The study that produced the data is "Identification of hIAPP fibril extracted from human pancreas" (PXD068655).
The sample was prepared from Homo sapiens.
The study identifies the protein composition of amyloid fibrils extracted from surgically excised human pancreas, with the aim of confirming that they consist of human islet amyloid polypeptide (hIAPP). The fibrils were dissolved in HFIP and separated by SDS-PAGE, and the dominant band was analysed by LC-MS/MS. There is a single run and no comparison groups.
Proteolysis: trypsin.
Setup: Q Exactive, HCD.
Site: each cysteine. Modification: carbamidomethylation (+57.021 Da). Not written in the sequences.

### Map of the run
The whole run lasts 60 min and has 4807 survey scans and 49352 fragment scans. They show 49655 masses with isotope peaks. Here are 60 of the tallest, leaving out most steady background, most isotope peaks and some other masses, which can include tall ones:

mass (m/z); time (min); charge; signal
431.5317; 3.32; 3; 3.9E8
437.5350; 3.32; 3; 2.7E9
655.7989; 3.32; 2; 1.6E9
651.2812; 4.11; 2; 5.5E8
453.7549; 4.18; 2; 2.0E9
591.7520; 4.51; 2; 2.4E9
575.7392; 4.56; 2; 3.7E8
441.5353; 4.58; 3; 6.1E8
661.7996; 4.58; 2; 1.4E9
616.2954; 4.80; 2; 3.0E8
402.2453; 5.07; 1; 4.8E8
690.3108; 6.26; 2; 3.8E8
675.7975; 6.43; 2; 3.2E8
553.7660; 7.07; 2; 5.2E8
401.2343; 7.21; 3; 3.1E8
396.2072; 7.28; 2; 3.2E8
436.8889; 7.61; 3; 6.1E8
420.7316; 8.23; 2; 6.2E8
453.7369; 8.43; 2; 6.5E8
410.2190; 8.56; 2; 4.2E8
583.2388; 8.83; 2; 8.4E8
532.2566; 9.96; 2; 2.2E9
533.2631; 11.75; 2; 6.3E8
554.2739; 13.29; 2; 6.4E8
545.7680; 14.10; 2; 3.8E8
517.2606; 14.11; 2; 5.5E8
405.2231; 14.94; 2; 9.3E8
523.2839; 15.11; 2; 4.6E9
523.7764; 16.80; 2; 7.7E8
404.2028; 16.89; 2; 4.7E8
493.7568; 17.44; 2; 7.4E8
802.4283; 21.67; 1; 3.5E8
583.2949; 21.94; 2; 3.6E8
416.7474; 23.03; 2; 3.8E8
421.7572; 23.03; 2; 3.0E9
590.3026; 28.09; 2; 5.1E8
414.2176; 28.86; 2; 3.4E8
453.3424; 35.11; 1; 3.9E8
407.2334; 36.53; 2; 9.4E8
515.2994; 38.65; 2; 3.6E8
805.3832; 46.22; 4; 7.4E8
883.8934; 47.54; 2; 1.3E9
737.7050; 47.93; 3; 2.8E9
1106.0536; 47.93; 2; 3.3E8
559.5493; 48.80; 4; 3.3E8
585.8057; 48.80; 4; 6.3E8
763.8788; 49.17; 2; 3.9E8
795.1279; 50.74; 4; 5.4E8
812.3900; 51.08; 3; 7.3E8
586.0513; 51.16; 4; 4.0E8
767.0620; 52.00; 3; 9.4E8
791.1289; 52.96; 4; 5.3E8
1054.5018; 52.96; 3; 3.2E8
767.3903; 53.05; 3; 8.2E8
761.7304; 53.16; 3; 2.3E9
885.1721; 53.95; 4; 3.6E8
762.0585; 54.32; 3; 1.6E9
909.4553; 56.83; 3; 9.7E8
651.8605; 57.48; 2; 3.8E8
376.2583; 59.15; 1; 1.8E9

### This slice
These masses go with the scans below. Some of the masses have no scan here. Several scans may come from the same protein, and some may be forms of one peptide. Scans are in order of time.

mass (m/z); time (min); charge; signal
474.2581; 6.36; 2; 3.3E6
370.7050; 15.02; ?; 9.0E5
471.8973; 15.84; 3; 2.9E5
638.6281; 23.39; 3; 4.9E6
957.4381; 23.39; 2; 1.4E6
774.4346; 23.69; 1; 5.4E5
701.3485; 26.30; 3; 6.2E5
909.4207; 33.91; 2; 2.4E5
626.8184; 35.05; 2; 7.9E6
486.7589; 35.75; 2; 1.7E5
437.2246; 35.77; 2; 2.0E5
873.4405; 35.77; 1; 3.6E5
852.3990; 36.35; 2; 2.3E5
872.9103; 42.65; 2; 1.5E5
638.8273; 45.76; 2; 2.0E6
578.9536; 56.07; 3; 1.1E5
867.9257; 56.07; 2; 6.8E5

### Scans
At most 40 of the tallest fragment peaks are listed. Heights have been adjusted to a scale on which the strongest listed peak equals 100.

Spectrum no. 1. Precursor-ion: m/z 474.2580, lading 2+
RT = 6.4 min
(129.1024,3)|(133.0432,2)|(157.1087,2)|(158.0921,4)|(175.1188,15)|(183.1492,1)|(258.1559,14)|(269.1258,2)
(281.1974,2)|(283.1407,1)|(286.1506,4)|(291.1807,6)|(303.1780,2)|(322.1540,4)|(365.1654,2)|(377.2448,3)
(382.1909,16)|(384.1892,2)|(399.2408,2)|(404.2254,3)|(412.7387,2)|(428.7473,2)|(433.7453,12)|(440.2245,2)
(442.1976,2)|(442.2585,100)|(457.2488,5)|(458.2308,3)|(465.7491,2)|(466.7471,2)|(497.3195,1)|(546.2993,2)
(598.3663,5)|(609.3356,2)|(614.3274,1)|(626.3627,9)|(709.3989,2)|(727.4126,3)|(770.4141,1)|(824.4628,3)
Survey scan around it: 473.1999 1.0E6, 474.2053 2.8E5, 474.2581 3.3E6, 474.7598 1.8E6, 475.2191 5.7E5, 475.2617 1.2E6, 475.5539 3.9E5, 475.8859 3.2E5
Possible identities:
- RILNEM[Oxidation]R (confidence 55%)
Explained peaks:
* 175.1188 = y(1)
* 322.1540 = y(2)
* 497.3195 = b(4)
* 626.3627 = b(5)
* 157.1087 = y(1)-H2O
* 158.0921 = y(1)-NH3
* 258.1559 = y(2)-CH4SO
* 614.3274 = y(5)-CH4SO
* 727.4126 = y(6)-CH4SO
* 609.3356 = b(5)-NH3
* 709.3989 = b(6)-CH4SO
* 598.3663 = a(5)
* 442.2585 = precursor-CH4SO 2+
* 465.7491 = precursor-NH3 2+

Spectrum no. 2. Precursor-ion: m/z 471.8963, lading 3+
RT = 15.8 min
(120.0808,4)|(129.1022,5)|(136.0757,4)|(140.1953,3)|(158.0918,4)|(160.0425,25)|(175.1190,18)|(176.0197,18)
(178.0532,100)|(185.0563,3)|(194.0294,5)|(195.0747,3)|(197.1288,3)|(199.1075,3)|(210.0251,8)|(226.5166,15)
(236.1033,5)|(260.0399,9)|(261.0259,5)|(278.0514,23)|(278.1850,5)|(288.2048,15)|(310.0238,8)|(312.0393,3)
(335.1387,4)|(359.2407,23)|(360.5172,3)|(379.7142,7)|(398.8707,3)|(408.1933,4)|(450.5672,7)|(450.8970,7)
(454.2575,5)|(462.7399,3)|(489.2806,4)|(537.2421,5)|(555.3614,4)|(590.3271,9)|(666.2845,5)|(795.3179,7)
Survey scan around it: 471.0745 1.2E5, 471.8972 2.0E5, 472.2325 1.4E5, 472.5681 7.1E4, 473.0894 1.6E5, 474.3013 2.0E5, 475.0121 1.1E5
Possible identities:
- [Formyl]-KNHEEEM[Oxidation]LALR (confidence 40%)
Explained peaks:
* 175.1190 = y(1)
* 288.2048 = y(2)
* 359.2407 = y(3)
* 136.0757 = b(2) 2+
* 408.1933 = b(3)
* 537.2421 = b(4)
* 666.2845 = b(5)
* 795.3179 = b(6)
* 158.0918 = y(1)-NH3
* 555.3614 = y(5)-CH4SO
* 129.1022 = a(1)
* 450.5672 = precursor-CH4SO 3+

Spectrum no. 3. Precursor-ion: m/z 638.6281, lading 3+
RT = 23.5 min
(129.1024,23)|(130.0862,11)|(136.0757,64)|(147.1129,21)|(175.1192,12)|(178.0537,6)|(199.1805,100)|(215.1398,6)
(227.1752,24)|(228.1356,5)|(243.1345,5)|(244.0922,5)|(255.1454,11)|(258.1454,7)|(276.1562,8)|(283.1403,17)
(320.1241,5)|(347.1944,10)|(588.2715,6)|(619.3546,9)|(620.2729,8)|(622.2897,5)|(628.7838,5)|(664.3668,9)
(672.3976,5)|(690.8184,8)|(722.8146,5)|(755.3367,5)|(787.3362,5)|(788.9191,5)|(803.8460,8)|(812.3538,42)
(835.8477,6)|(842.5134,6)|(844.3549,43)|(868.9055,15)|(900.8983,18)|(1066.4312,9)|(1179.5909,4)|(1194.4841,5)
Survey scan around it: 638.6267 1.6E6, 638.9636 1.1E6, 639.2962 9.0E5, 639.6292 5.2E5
Possible identities:
- ILNEMRDQYEQM[Oxidation]AEK (confidence 85%)
- ILNEM[Oxidation]RDQYEQMAEK (confidence 10%)
These differ only in where the modification sits.
Explained peaks for the leading candidate:
* 147.1129 = y(1)
* 276.1562 = y(2)
* 347.1944 = y(3)
* 622.2897 = y(5)
* 722.8146 = y(11) 2+
* 787.3362 = y(12) 2+
* 844.3549 = y(13) 2+
* 900.8983 = y(14) 2+
* 227.1752 = b(2)
* 129.1024 = y(1)-H2O
* 130.0862 = y(1)-NH3
* 258.1454 = y(2)-H2O
* 690.8184 = y(11)-CH4SO 2+
* 755.3367 = y(12)-CH4SO 2+
* 812.3538 = y(13)-CH4SO 2+
* 835.8477 = y(13)-NH3 2+
* 868.9055 = y(14)-CH4SO 2+
* 199.1805 = a(2)
* 228.1356 = LN internal
* 244.0922 = NE internal
* 136.0757 = imm. Y

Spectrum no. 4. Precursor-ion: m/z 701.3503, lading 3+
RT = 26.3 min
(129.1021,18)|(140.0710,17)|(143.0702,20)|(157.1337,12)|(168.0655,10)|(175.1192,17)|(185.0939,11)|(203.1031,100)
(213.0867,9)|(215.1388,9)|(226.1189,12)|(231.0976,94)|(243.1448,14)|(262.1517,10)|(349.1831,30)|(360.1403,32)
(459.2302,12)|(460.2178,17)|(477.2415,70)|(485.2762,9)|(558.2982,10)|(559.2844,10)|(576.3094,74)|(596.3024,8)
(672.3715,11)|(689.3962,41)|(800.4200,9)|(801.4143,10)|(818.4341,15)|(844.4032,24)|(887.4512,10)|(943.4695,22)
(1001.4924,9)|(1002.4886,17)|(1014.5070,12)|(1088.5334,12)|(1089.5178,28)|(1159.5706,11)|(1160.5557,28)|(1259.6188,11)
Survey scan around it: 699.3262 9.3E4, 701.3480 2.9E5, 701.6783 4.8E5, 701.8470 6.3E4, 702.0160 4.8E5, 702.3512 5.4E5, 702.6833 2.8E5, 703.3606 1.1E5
Possible identities:
- TEELNKEVASNS[Dehydrated]ELVQSSR (confidence 80%)
- TEELNKEVAS[Dehydrated]NSELVQSSR (confidence 10%)
These differ only in where the modification sits.
Explained peaks for the leading candidate:
* 175.1192 = y(1)
* 262.1517 = y(2)
* 349.1831 = y(3)
* 477.2415 = y(4)
* 576.3094 = y(5)
* 689.3962 = y(6)
* 818.4341 = y(7)
* 887.4512 = y(8)
* 1001.4924 = y(9)
* 1088.5334 = y(10)
* 1159.5706 = y(11)
* 231.0976 = b(2)
* 360.1403 = b(3)
* 844.4032 = b(7)
* 943.4695 = b(8)
* 1014.5070 = b(9)
* 459.2302 = y(4)-H2O
* 460.2178 = y(4)-NH3
* 558.2982 = y(5)-H2O
* 559.2844 = y(5)-NH3
* 672.3715 = y(6)-NH3
* 800.4200 = y(7)-H2O
* 801.4143 = y(7)-NH3
* 213.0867 = b(2)-H2O
* 203.1031 = a(2)
* 243.1448 = NK internal

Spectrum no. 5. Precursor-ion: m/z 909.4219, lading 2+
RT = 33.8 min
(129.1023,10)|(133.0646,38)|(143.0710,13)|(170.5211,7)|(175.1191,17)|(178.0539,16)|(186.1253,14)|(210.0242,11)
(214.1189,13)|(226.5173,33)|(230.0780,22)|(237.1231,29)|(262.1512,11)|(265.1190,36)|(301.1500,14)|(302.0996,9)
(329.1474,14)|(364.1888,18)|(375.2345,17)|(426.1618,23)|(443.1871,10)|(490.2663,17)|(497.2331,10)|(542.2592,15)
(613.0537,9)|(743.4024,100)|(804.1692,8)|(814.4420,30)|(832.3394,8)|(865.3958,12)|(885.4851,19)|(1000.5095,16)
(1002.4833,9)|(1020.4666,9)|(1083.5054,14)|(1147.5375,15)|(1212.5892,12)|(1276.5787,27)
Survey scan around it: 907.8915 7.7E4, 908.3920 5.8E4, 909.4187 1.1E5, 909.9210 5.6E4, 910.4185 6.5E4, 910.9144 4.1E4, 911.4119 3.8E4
Possible identities:
- GGDVNVEM[Oxidation]DAAPGVDLSR (confidence 99%)
Explained peaks:
* 175.1191 = y(1)
* 262.1512 = y(2)
* 375.2345 = y(3)
* 490.2663 = y(4)
* 743.4024 = y(7)
* 814.4420 = y(8)
* 885.4851 = y(9)
* 1000.5095 = y(10)
* 1147.5375 = y(11)
* 1276.5787 = y(12)
* 230.0780 = b(3)
* 329.1474 = b(4)
* 443.1871 = b(5)
* 542.2592 = b(6)
* 1212.5892 = y(12)-CH4SO
* 426.1618 = b(5)-NH3
* 301.1500 = a(4)
* 186.1253 = VN-CO internal
* 214.1189 = VN internal

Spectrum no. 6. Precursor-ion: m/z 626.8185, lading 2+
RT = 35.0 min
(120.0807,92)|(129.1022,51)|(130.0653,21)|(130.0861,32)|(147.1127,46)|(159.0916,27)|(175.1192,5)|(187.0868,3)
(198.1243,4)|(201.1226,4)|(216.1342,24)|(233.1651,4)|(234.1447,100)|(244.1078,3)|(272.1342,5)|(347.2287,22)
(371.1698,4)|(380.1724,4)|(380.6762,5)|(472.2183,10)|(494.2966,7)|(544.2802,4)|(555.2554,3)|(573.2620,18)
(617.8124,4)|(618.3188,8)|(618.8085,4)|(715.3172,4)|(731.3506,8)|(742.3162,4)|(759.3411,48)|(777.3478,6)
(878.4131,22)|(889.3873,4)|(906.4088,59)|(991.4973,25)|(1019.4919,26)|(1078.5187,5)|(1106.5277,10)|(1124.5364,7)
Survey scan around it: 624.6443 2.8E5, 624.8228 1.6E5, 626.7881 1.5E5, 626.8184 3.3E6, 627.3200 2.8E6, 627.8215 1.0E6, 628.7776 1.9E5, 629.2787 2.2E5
Possible identities:
- RDAETWFLSK (confidence 99%)
Explained peaks:
* 147.1127 = y(1)
* 234.1447 = y(2)
* 347.2287 = y(3)
* 494.2966 = y(4)
* 272.1342 = b(2)
* 472.2183 = b(4)
* 573.2620 = b(5)
* 759.3411 = b(6)
* 380.1724 = b(6) 2+
* 906.4088 = b(7)
* 1019.4919 = b(8)
* 1106.5277 = b(9)
* 129.1022 = y(1)-H2O
* 130.0861 = y(1)-NH3
* 216.1342 = y(2)-H2O
* 1078.5187 = y(9)-H2O
* 555.2554 = b(5)-H2O
* 742.3162 = b(6)-NH3
* 371.1698 = b(6)-H2O 2+
* 889.3873 = b(7)-NH3
* 731.3506 = a(6)
* 878.4131 = a(7)
* 991.4973 = a(8)
* 617.8124 = precursor-H2O 2+
* 201.1226 = LS internal
* 120.0807 = imm. F
* 159.0916 = imm. W

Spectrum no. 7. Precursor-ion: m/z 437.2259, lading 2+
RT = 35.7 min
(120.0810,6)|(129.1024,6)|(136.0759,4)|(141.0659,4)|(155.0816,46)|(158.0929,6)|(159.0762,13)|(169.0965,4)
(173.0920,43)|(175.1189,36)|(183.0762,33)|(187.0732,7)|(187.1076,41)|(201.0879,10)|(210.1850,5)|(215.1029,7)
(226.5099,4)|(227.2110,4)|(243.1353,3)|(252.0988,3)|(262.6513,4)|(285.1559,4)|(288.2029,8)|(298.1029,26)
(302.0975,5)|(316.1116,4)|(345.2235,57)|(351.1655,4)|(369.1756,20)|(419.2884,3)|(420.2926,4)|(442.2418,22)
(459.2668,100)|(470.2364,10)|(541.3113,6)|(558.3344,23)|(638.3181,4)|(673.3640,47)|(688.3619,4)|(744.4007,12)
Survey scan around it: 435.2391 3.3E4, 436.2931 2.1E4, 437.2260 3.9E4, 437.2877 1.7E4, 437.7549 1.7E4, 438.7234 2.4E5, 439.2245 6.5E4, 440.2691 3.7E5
Possible identities:
- EADVNGLR (confidence 99%)
Explained peaks:
* 175.1189 = y(1)
* 288.2029 = y(2)
* 345.2235 = y(3)
* 459.2668 = y(4)
* 558.3344 = y(5)
* 673.3640 = y(6)
* 744.4007 = y(7)
* 201.0879 = b(2)
* 316.1116 = b(3)
* 158.0929 = y(1)-NH3
* 442.2418 = y(4)-NH3
* 541.3113 = y(5)-NH3
* 183.0762 = b(2)-H2O
* 298.1029 = b(3)-H2O
* 173.0920 = a(2)
* 159.0762 = AD-CO internal
* 187.0732 = AD internal
* 187.1076 = DV-CO internal
* 215.1029 = DV internal
* 285.1559 = NGL internal

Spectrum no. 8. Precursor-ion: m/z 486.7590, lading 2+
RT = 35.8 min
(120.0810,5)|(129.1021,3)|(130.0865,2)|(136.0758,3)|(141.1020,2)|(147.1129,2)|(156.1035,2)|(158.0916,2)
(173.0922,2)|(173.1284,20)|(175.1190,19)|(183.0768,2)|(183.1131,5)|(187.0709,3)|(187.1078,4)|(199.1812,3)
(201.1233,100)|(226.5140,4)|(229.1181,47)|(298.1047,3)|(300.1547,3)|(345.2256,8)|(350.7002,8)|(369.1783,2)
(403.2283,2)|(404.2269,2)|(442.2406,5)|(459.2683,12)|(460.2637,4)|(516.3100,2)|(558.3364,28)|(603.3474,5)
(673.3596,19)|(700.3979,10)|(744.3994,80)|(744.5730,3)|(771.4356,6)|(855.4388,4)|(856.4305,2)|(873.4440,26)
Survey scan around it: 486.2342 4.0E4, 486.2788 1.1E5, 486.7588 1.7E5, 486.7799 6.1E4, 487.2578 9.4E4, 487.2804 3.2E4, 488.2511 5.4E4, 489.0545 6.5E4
Relative to scan 7, the neutral mass is about 99.07 Da heavier. The two peak together, so the shorter may have broken off the longer in the ion source. The peaks in common include that scan's y(1), y(3), y(4), y(5), y(6) and y(7). Shifted by that mass: scan 7's b(2) to 300.1547 (b(3) here).
Possible identities:
- VEADVNGLR (confidence 99%)
Explained peaks:
* 175.1190 = y(1)
* 345.2256 = y(3)
* 459.2683 = y(4)
* 558.3364 = y(5)
* 673.3596 = y(6)
* 744.3994 = y(7)
* 873.4440 = y(8)
* 229.1181 = b(2)
* 300.1547 = b(3)
* 158.0916 = y(1)-NH3
* 442.2406 = y(4)-NH3
* 855.4388 = y(8)-H2O
* 201.1233 = a(2)
* 187.0709 = AD internal

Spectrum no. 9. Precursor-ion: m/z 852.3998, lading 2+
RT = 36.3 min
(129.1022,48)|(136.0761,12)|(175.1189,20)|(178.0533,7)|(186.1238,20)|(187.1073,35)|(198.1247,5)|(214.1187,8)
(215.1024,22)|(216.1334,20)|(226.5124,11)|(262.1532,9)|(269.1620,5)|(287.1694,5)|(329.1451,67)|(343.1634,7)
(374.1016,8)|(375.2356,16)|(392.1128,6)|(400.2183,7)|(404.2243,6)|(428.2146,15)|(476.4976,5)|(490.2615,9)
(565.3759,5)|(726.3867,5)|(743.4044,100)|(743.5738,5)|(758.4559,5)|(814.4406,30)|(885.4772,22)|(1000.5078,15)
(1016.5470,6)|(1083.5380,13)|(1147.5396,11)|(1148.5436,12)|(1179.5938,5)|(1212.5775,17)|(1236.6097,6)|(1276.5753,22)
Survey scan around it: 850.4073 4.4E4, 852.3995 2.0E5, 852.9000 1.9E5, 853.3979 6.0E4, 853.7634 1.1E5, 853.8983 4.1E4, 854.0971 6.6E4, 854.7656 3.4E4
Compared with scan 5, the neutral mass is about 114.04 Da lighter. Shared peaks include scan 5's y(3), y(4), y(7), y(8), y(9), y(10), y(11) and y(12). Moved by the same mass: scan 5's b(4) to 215.1024 (b(2) here), b(5) to 329.1451 (b(3) here), b(6) to 428.2146 (b(4) here).
Possible identities:
- DVNVEM[Oxidation]DAAPGVDLSR (confidence 99%)
Explained peaks:
* 175.1189 = y(1)
* 262.1532 = y(2)
* 375.2356 = y(3)
* 490.2615 = y(4)
* 743.4044 = y(7)
* 814.4406 = y(8)
* 885.4772 = y(9)
* 1000.5078 = y(10)
* 1147.5396 = y(11)
* 1276.5753 = y(12)
* 215.1024 = b(2)
* 329.1451 = b(3)
* 428.2146 = b(4)
* 1083.5380 = y(11)-CH4SO
* 1212.5775 = y(12)-CH4SO
* 187.1073 = a(2)
* 400.2183 = a(4)
* 186.1238 = VN-CO internal
* 214.1187 = VN internal
* 343.1634 = NVE internal
* 374.1016 = EM[Oxidation]D-H2O internal
* 392.1128 = EM[Oxidation]D internal
* 1148.5436 = y(11) isotope

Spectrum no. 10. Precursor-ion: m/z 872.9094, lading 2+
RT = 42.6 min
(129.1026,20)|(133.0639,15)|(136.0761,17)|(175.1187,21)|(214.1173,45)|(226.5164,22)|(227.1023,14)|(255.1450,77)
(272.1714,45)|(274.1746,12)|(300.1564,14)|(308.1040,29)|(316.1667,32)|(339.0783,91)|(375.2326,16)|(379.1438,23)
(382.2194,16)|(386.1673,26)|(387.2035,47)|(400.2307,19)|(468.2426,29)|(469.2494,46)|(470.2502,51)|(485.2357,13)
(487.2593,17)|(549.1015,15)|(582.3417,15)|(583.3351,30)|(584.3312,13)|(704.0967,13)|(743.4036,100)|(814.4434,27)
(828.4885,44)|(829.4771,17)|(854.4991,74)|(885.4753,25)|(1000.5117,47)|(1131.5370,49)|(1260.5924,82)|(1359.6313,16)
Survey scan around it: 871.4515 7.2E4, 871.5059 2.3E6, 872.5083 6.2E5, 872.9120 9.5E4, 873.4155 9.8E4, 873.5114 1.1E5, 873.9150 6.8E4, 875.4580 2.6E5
Compared with scan 9, this peptide measures about 41.02 Da heavier. Shared peaks include that scan's y(1), y(3), y(7), y(8), y(9) and y(10).
Possible identities:
- GDVNVEMDAAPGVDLSR (confidence 99%)
Explained peaks:
* 175.1187 = y(1)
* 375.2326 = y(3)
* 743.4036 = y(7)
* 814.4434 = y(8)
* 885.4753 = y(9)
* 1000.5117 = y(10)
* 1131.5370 = y(11)
* 1260.5924 = y(12)
* 1359.6313 = y(13)
* 386.1673 = b(4)
* 485.2357 = b(5)

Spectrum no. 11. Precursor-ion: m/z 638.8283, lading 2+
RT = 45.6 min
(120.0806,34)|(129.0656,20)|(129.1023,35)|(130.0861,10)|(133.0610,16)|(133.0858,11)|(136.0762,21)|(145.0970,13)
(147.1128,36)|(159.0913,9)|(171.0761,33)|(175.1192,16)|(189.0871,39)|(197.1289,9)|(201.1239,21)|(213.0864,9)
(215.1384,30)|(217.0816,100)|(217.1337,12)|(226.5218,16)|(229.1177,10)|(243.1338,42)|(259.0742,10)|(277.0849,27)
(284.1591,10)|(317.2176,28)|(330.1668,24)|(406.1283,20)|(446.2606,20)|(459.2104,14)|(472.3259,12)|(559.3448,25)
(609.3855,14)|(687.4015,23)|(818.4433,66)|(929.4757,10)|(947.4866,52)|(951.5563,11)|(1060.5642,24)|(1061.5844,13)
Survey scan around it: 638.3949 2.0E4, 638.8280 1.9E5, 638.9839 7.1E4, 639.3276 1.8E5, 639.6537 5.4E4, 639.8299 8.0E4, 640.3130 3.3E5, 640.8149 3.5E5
Possible identities:
- TDLEMQIEGLK (confidence 99%)
Explained peaks:
* 147.1128 = y(1)
* 317.2176 = y(3)
* 446.2606 = y(4)
* 559.3448 = y(5)
* 687.4015 = y(6)
* 818.4433 = y(7)
* 947.4866 = y(8)
* 1060.5642 = y(9)
* 217.0816 = b(2)
* 330.1668 = b(3)
* 459.2104 = b(4)
* 129.1023 = y(1)-H2O
* 130.0861 = y(1)-NH3
* 929.4757 = y(8)-H2O
* 189.0871 = a(2)
* 201.1239 = DL-CO internal
* 215.1384 = LE-CO internal
* 229.1177 = DL internal
* 243.1338 = LE internal

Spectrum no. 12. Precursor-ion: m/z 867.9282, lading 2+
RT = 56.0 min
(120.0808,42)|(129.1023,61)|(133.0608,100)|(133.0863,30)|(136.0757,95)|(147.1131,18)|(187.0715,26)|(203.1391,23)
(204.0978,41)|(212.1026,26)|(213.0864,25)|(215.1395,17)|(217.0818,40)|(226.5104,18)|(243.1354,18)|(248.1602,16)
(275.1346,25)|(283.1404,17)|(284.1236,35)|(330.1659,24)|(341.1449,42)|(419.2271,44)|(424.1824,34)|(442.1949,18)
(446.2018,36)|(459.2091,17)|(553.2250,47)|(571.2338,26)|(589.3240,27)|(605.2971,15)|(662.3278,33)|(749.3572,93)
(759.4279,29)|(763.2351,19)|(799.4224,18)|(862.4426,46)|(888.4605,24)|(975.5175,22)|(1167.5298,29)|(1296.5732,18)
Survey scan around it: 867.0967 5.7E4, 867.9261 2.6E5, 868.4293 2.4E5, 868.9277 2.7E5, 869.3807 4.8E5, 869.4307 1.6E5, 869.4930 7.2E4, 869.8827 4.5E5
Relative to scan 11, this peptide measures about 458.20 Da heavier. The peaks in common include that scan's b(2), b(3) and b(4).
Possible identities:
- TDLEM[Oxidation]QIEGLKEELA (confidence 90%)
Explained peaks:
* 203.1391 = y(2)
* 589.3240 = y(5)
* 759.4279 = y(7)
* 888.4605 = y(8)
* 217.0818 = b(2)
* 330.1659 = b(3)
* 459.2091 = b(4)

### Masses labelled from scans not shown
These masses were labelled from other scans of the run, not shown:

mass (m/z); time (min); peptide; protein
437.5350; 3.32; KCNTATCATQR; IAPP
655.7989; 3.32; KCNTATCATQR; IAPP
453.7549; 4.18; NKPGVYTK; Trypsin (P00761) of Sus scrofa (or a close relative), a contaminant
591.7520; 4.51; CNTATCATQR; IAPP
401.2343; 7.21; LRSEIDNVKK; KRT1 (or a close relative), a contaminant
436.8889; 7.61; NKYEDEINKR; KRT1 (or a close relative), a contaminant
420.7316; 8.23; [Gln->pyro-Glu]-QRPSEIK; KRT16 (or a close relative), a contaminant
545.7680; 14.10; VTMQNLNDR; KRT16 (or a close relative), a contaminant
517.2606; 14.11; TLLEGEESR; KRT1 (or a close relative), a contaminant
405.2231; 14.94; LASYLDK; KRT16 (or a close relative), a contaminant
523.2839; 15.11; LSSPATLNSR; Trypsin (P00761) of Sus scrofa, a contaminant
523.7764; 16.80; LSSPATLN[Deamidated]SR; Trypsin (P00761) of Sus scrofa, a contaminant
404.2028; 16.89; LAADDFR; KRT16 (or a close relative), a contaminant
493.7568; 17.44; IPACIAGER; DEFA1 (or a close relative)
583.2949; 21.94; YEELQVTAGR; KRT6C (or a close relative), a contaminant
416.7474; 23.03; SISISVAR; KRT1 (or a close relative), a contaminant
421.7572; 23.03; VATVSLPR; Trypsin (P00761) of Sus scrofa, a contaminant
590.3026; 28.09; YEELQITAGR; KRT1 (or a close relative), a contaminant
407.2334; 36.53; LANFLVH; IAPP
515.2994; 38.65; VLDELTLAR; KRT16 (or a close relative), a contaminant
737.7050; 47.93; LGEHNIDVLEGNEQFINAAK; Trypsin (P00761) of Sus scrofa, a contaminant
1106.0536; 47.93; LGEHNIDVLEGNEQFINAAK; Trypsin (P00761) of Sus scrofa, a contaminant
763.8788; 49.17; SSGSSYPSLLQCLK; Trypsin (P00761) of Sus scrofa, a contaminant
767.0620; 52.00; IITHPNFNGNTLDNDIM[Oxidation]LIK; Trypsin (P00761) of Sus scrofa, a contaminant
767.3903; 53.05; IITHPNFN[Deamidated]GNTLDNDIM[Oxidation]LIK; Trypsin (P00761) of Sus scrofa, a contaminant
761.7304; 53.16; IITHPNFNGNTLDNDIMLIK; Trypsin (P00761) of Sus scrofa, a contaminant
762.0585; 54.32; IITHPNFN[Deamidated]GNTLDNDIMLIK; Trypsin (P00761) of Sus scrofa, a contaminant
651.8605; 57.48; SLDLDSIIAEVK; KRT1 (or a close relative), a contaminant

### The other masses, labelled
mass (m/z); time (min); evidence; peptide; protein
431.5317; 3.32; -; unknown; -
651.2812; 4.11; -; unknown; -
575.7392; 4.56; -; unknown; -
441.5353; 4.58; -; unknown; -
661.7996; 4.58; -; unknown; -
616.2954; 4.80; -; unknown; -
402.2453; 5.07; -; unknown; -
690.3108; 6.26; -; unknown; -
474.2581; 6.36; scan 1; RILNEM[Oxidation]R (uncertain); KRT16 (or a close relative), a contaminant, if the peptide is right
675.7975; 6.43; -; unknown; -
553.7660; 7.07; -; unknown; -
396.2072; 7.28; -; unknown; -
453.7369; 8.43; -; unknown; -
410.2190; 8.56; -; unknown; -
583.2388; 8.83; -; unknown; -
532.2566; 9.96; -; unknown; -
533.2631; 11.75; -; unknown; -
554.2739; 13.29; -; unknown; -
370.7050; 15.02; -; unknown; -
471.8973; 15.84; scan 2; [Formyl]-KNHEEEM[Oxidation]LALR (only a guess); KRT16 (or a close relative), a contaminant, if the peptide is right
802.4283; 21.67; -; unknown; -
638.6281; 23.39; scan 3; ILNEMRDQYEQM[Oxidation]AEK (site uncertain); KRT16 (or a close relative), a contaminant
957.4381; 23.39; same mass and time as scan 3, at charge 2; ILNEMRDQYEQM[Oxidation]AEK (site uncertain); KRT16 (or a close relative), a contaminant
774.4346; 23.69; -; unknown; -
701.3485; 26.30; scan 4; TEELNKEVASNS[Dehydrated]ELVQSSR (site uncertain); KRT16 (or a close relative), a contaminant
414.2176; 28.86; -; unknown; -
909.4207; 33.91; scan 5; GGDVNVEM[Oxidation]DAAPGVDLSR; KRT16 (or a close relative), a contaminant
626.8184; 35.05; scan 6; RDAETWFLSK; KRT16 (or a close relative), a contaminant
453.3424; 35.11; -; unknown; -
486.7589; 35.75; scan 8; VEADVNGLR; KRT16 (or a close relative), a contaminant
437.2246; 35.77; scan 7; EADVNGLR; KRT16 (or a close relative), a contaminant
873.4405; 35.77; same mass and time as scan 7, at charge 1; EADVNGLR; KRT16 (or a close relative), a contaminant
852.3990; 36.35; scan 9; DVNVEM[Oxidation]DAAPGVDLSR; KRT16 (or a close relative), a contaminant
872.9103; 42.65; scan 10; GDVNVEMDAAPGVDLSR; KRT16 (or a close relative), a contaminant
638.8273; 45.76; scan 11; TDLEMQIEGLK; KRT16 (or a close relative), a contaminant
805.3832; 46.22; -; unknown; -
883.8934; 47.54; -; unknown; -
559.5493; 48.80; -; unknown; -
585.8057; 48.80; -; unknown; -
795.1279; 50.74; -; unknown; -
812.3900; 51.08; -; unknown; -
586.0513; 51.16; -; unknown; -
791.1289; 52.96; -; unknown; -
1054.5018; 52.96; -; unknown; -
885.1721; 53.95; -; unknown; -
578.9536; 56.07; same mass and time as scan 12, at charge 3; TDLEM[Oxidation]QIEGLKEELA; KRT16 (or a close relative), a contaminant
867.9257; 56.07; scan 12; TDLEM[Oxidation]QIEGLKEELA; KRT16 (or a close relative), a contaminant
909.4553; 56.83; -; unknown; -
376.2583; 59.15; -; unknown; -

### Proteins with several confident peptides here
- Scans 3, 4, 5, 6, 7, 8, 9, 10, 11 and 12: 10 peptides of Keratin, type I cytoskeletal 16 (KRT16, P08779), a common contaminant. These scans cover residues 216-224, 235-249, 267-299 and 302-330 of its 473 residues. 7 of the peptides could also come from a close relative. Scans 1 and 2 may belong here too.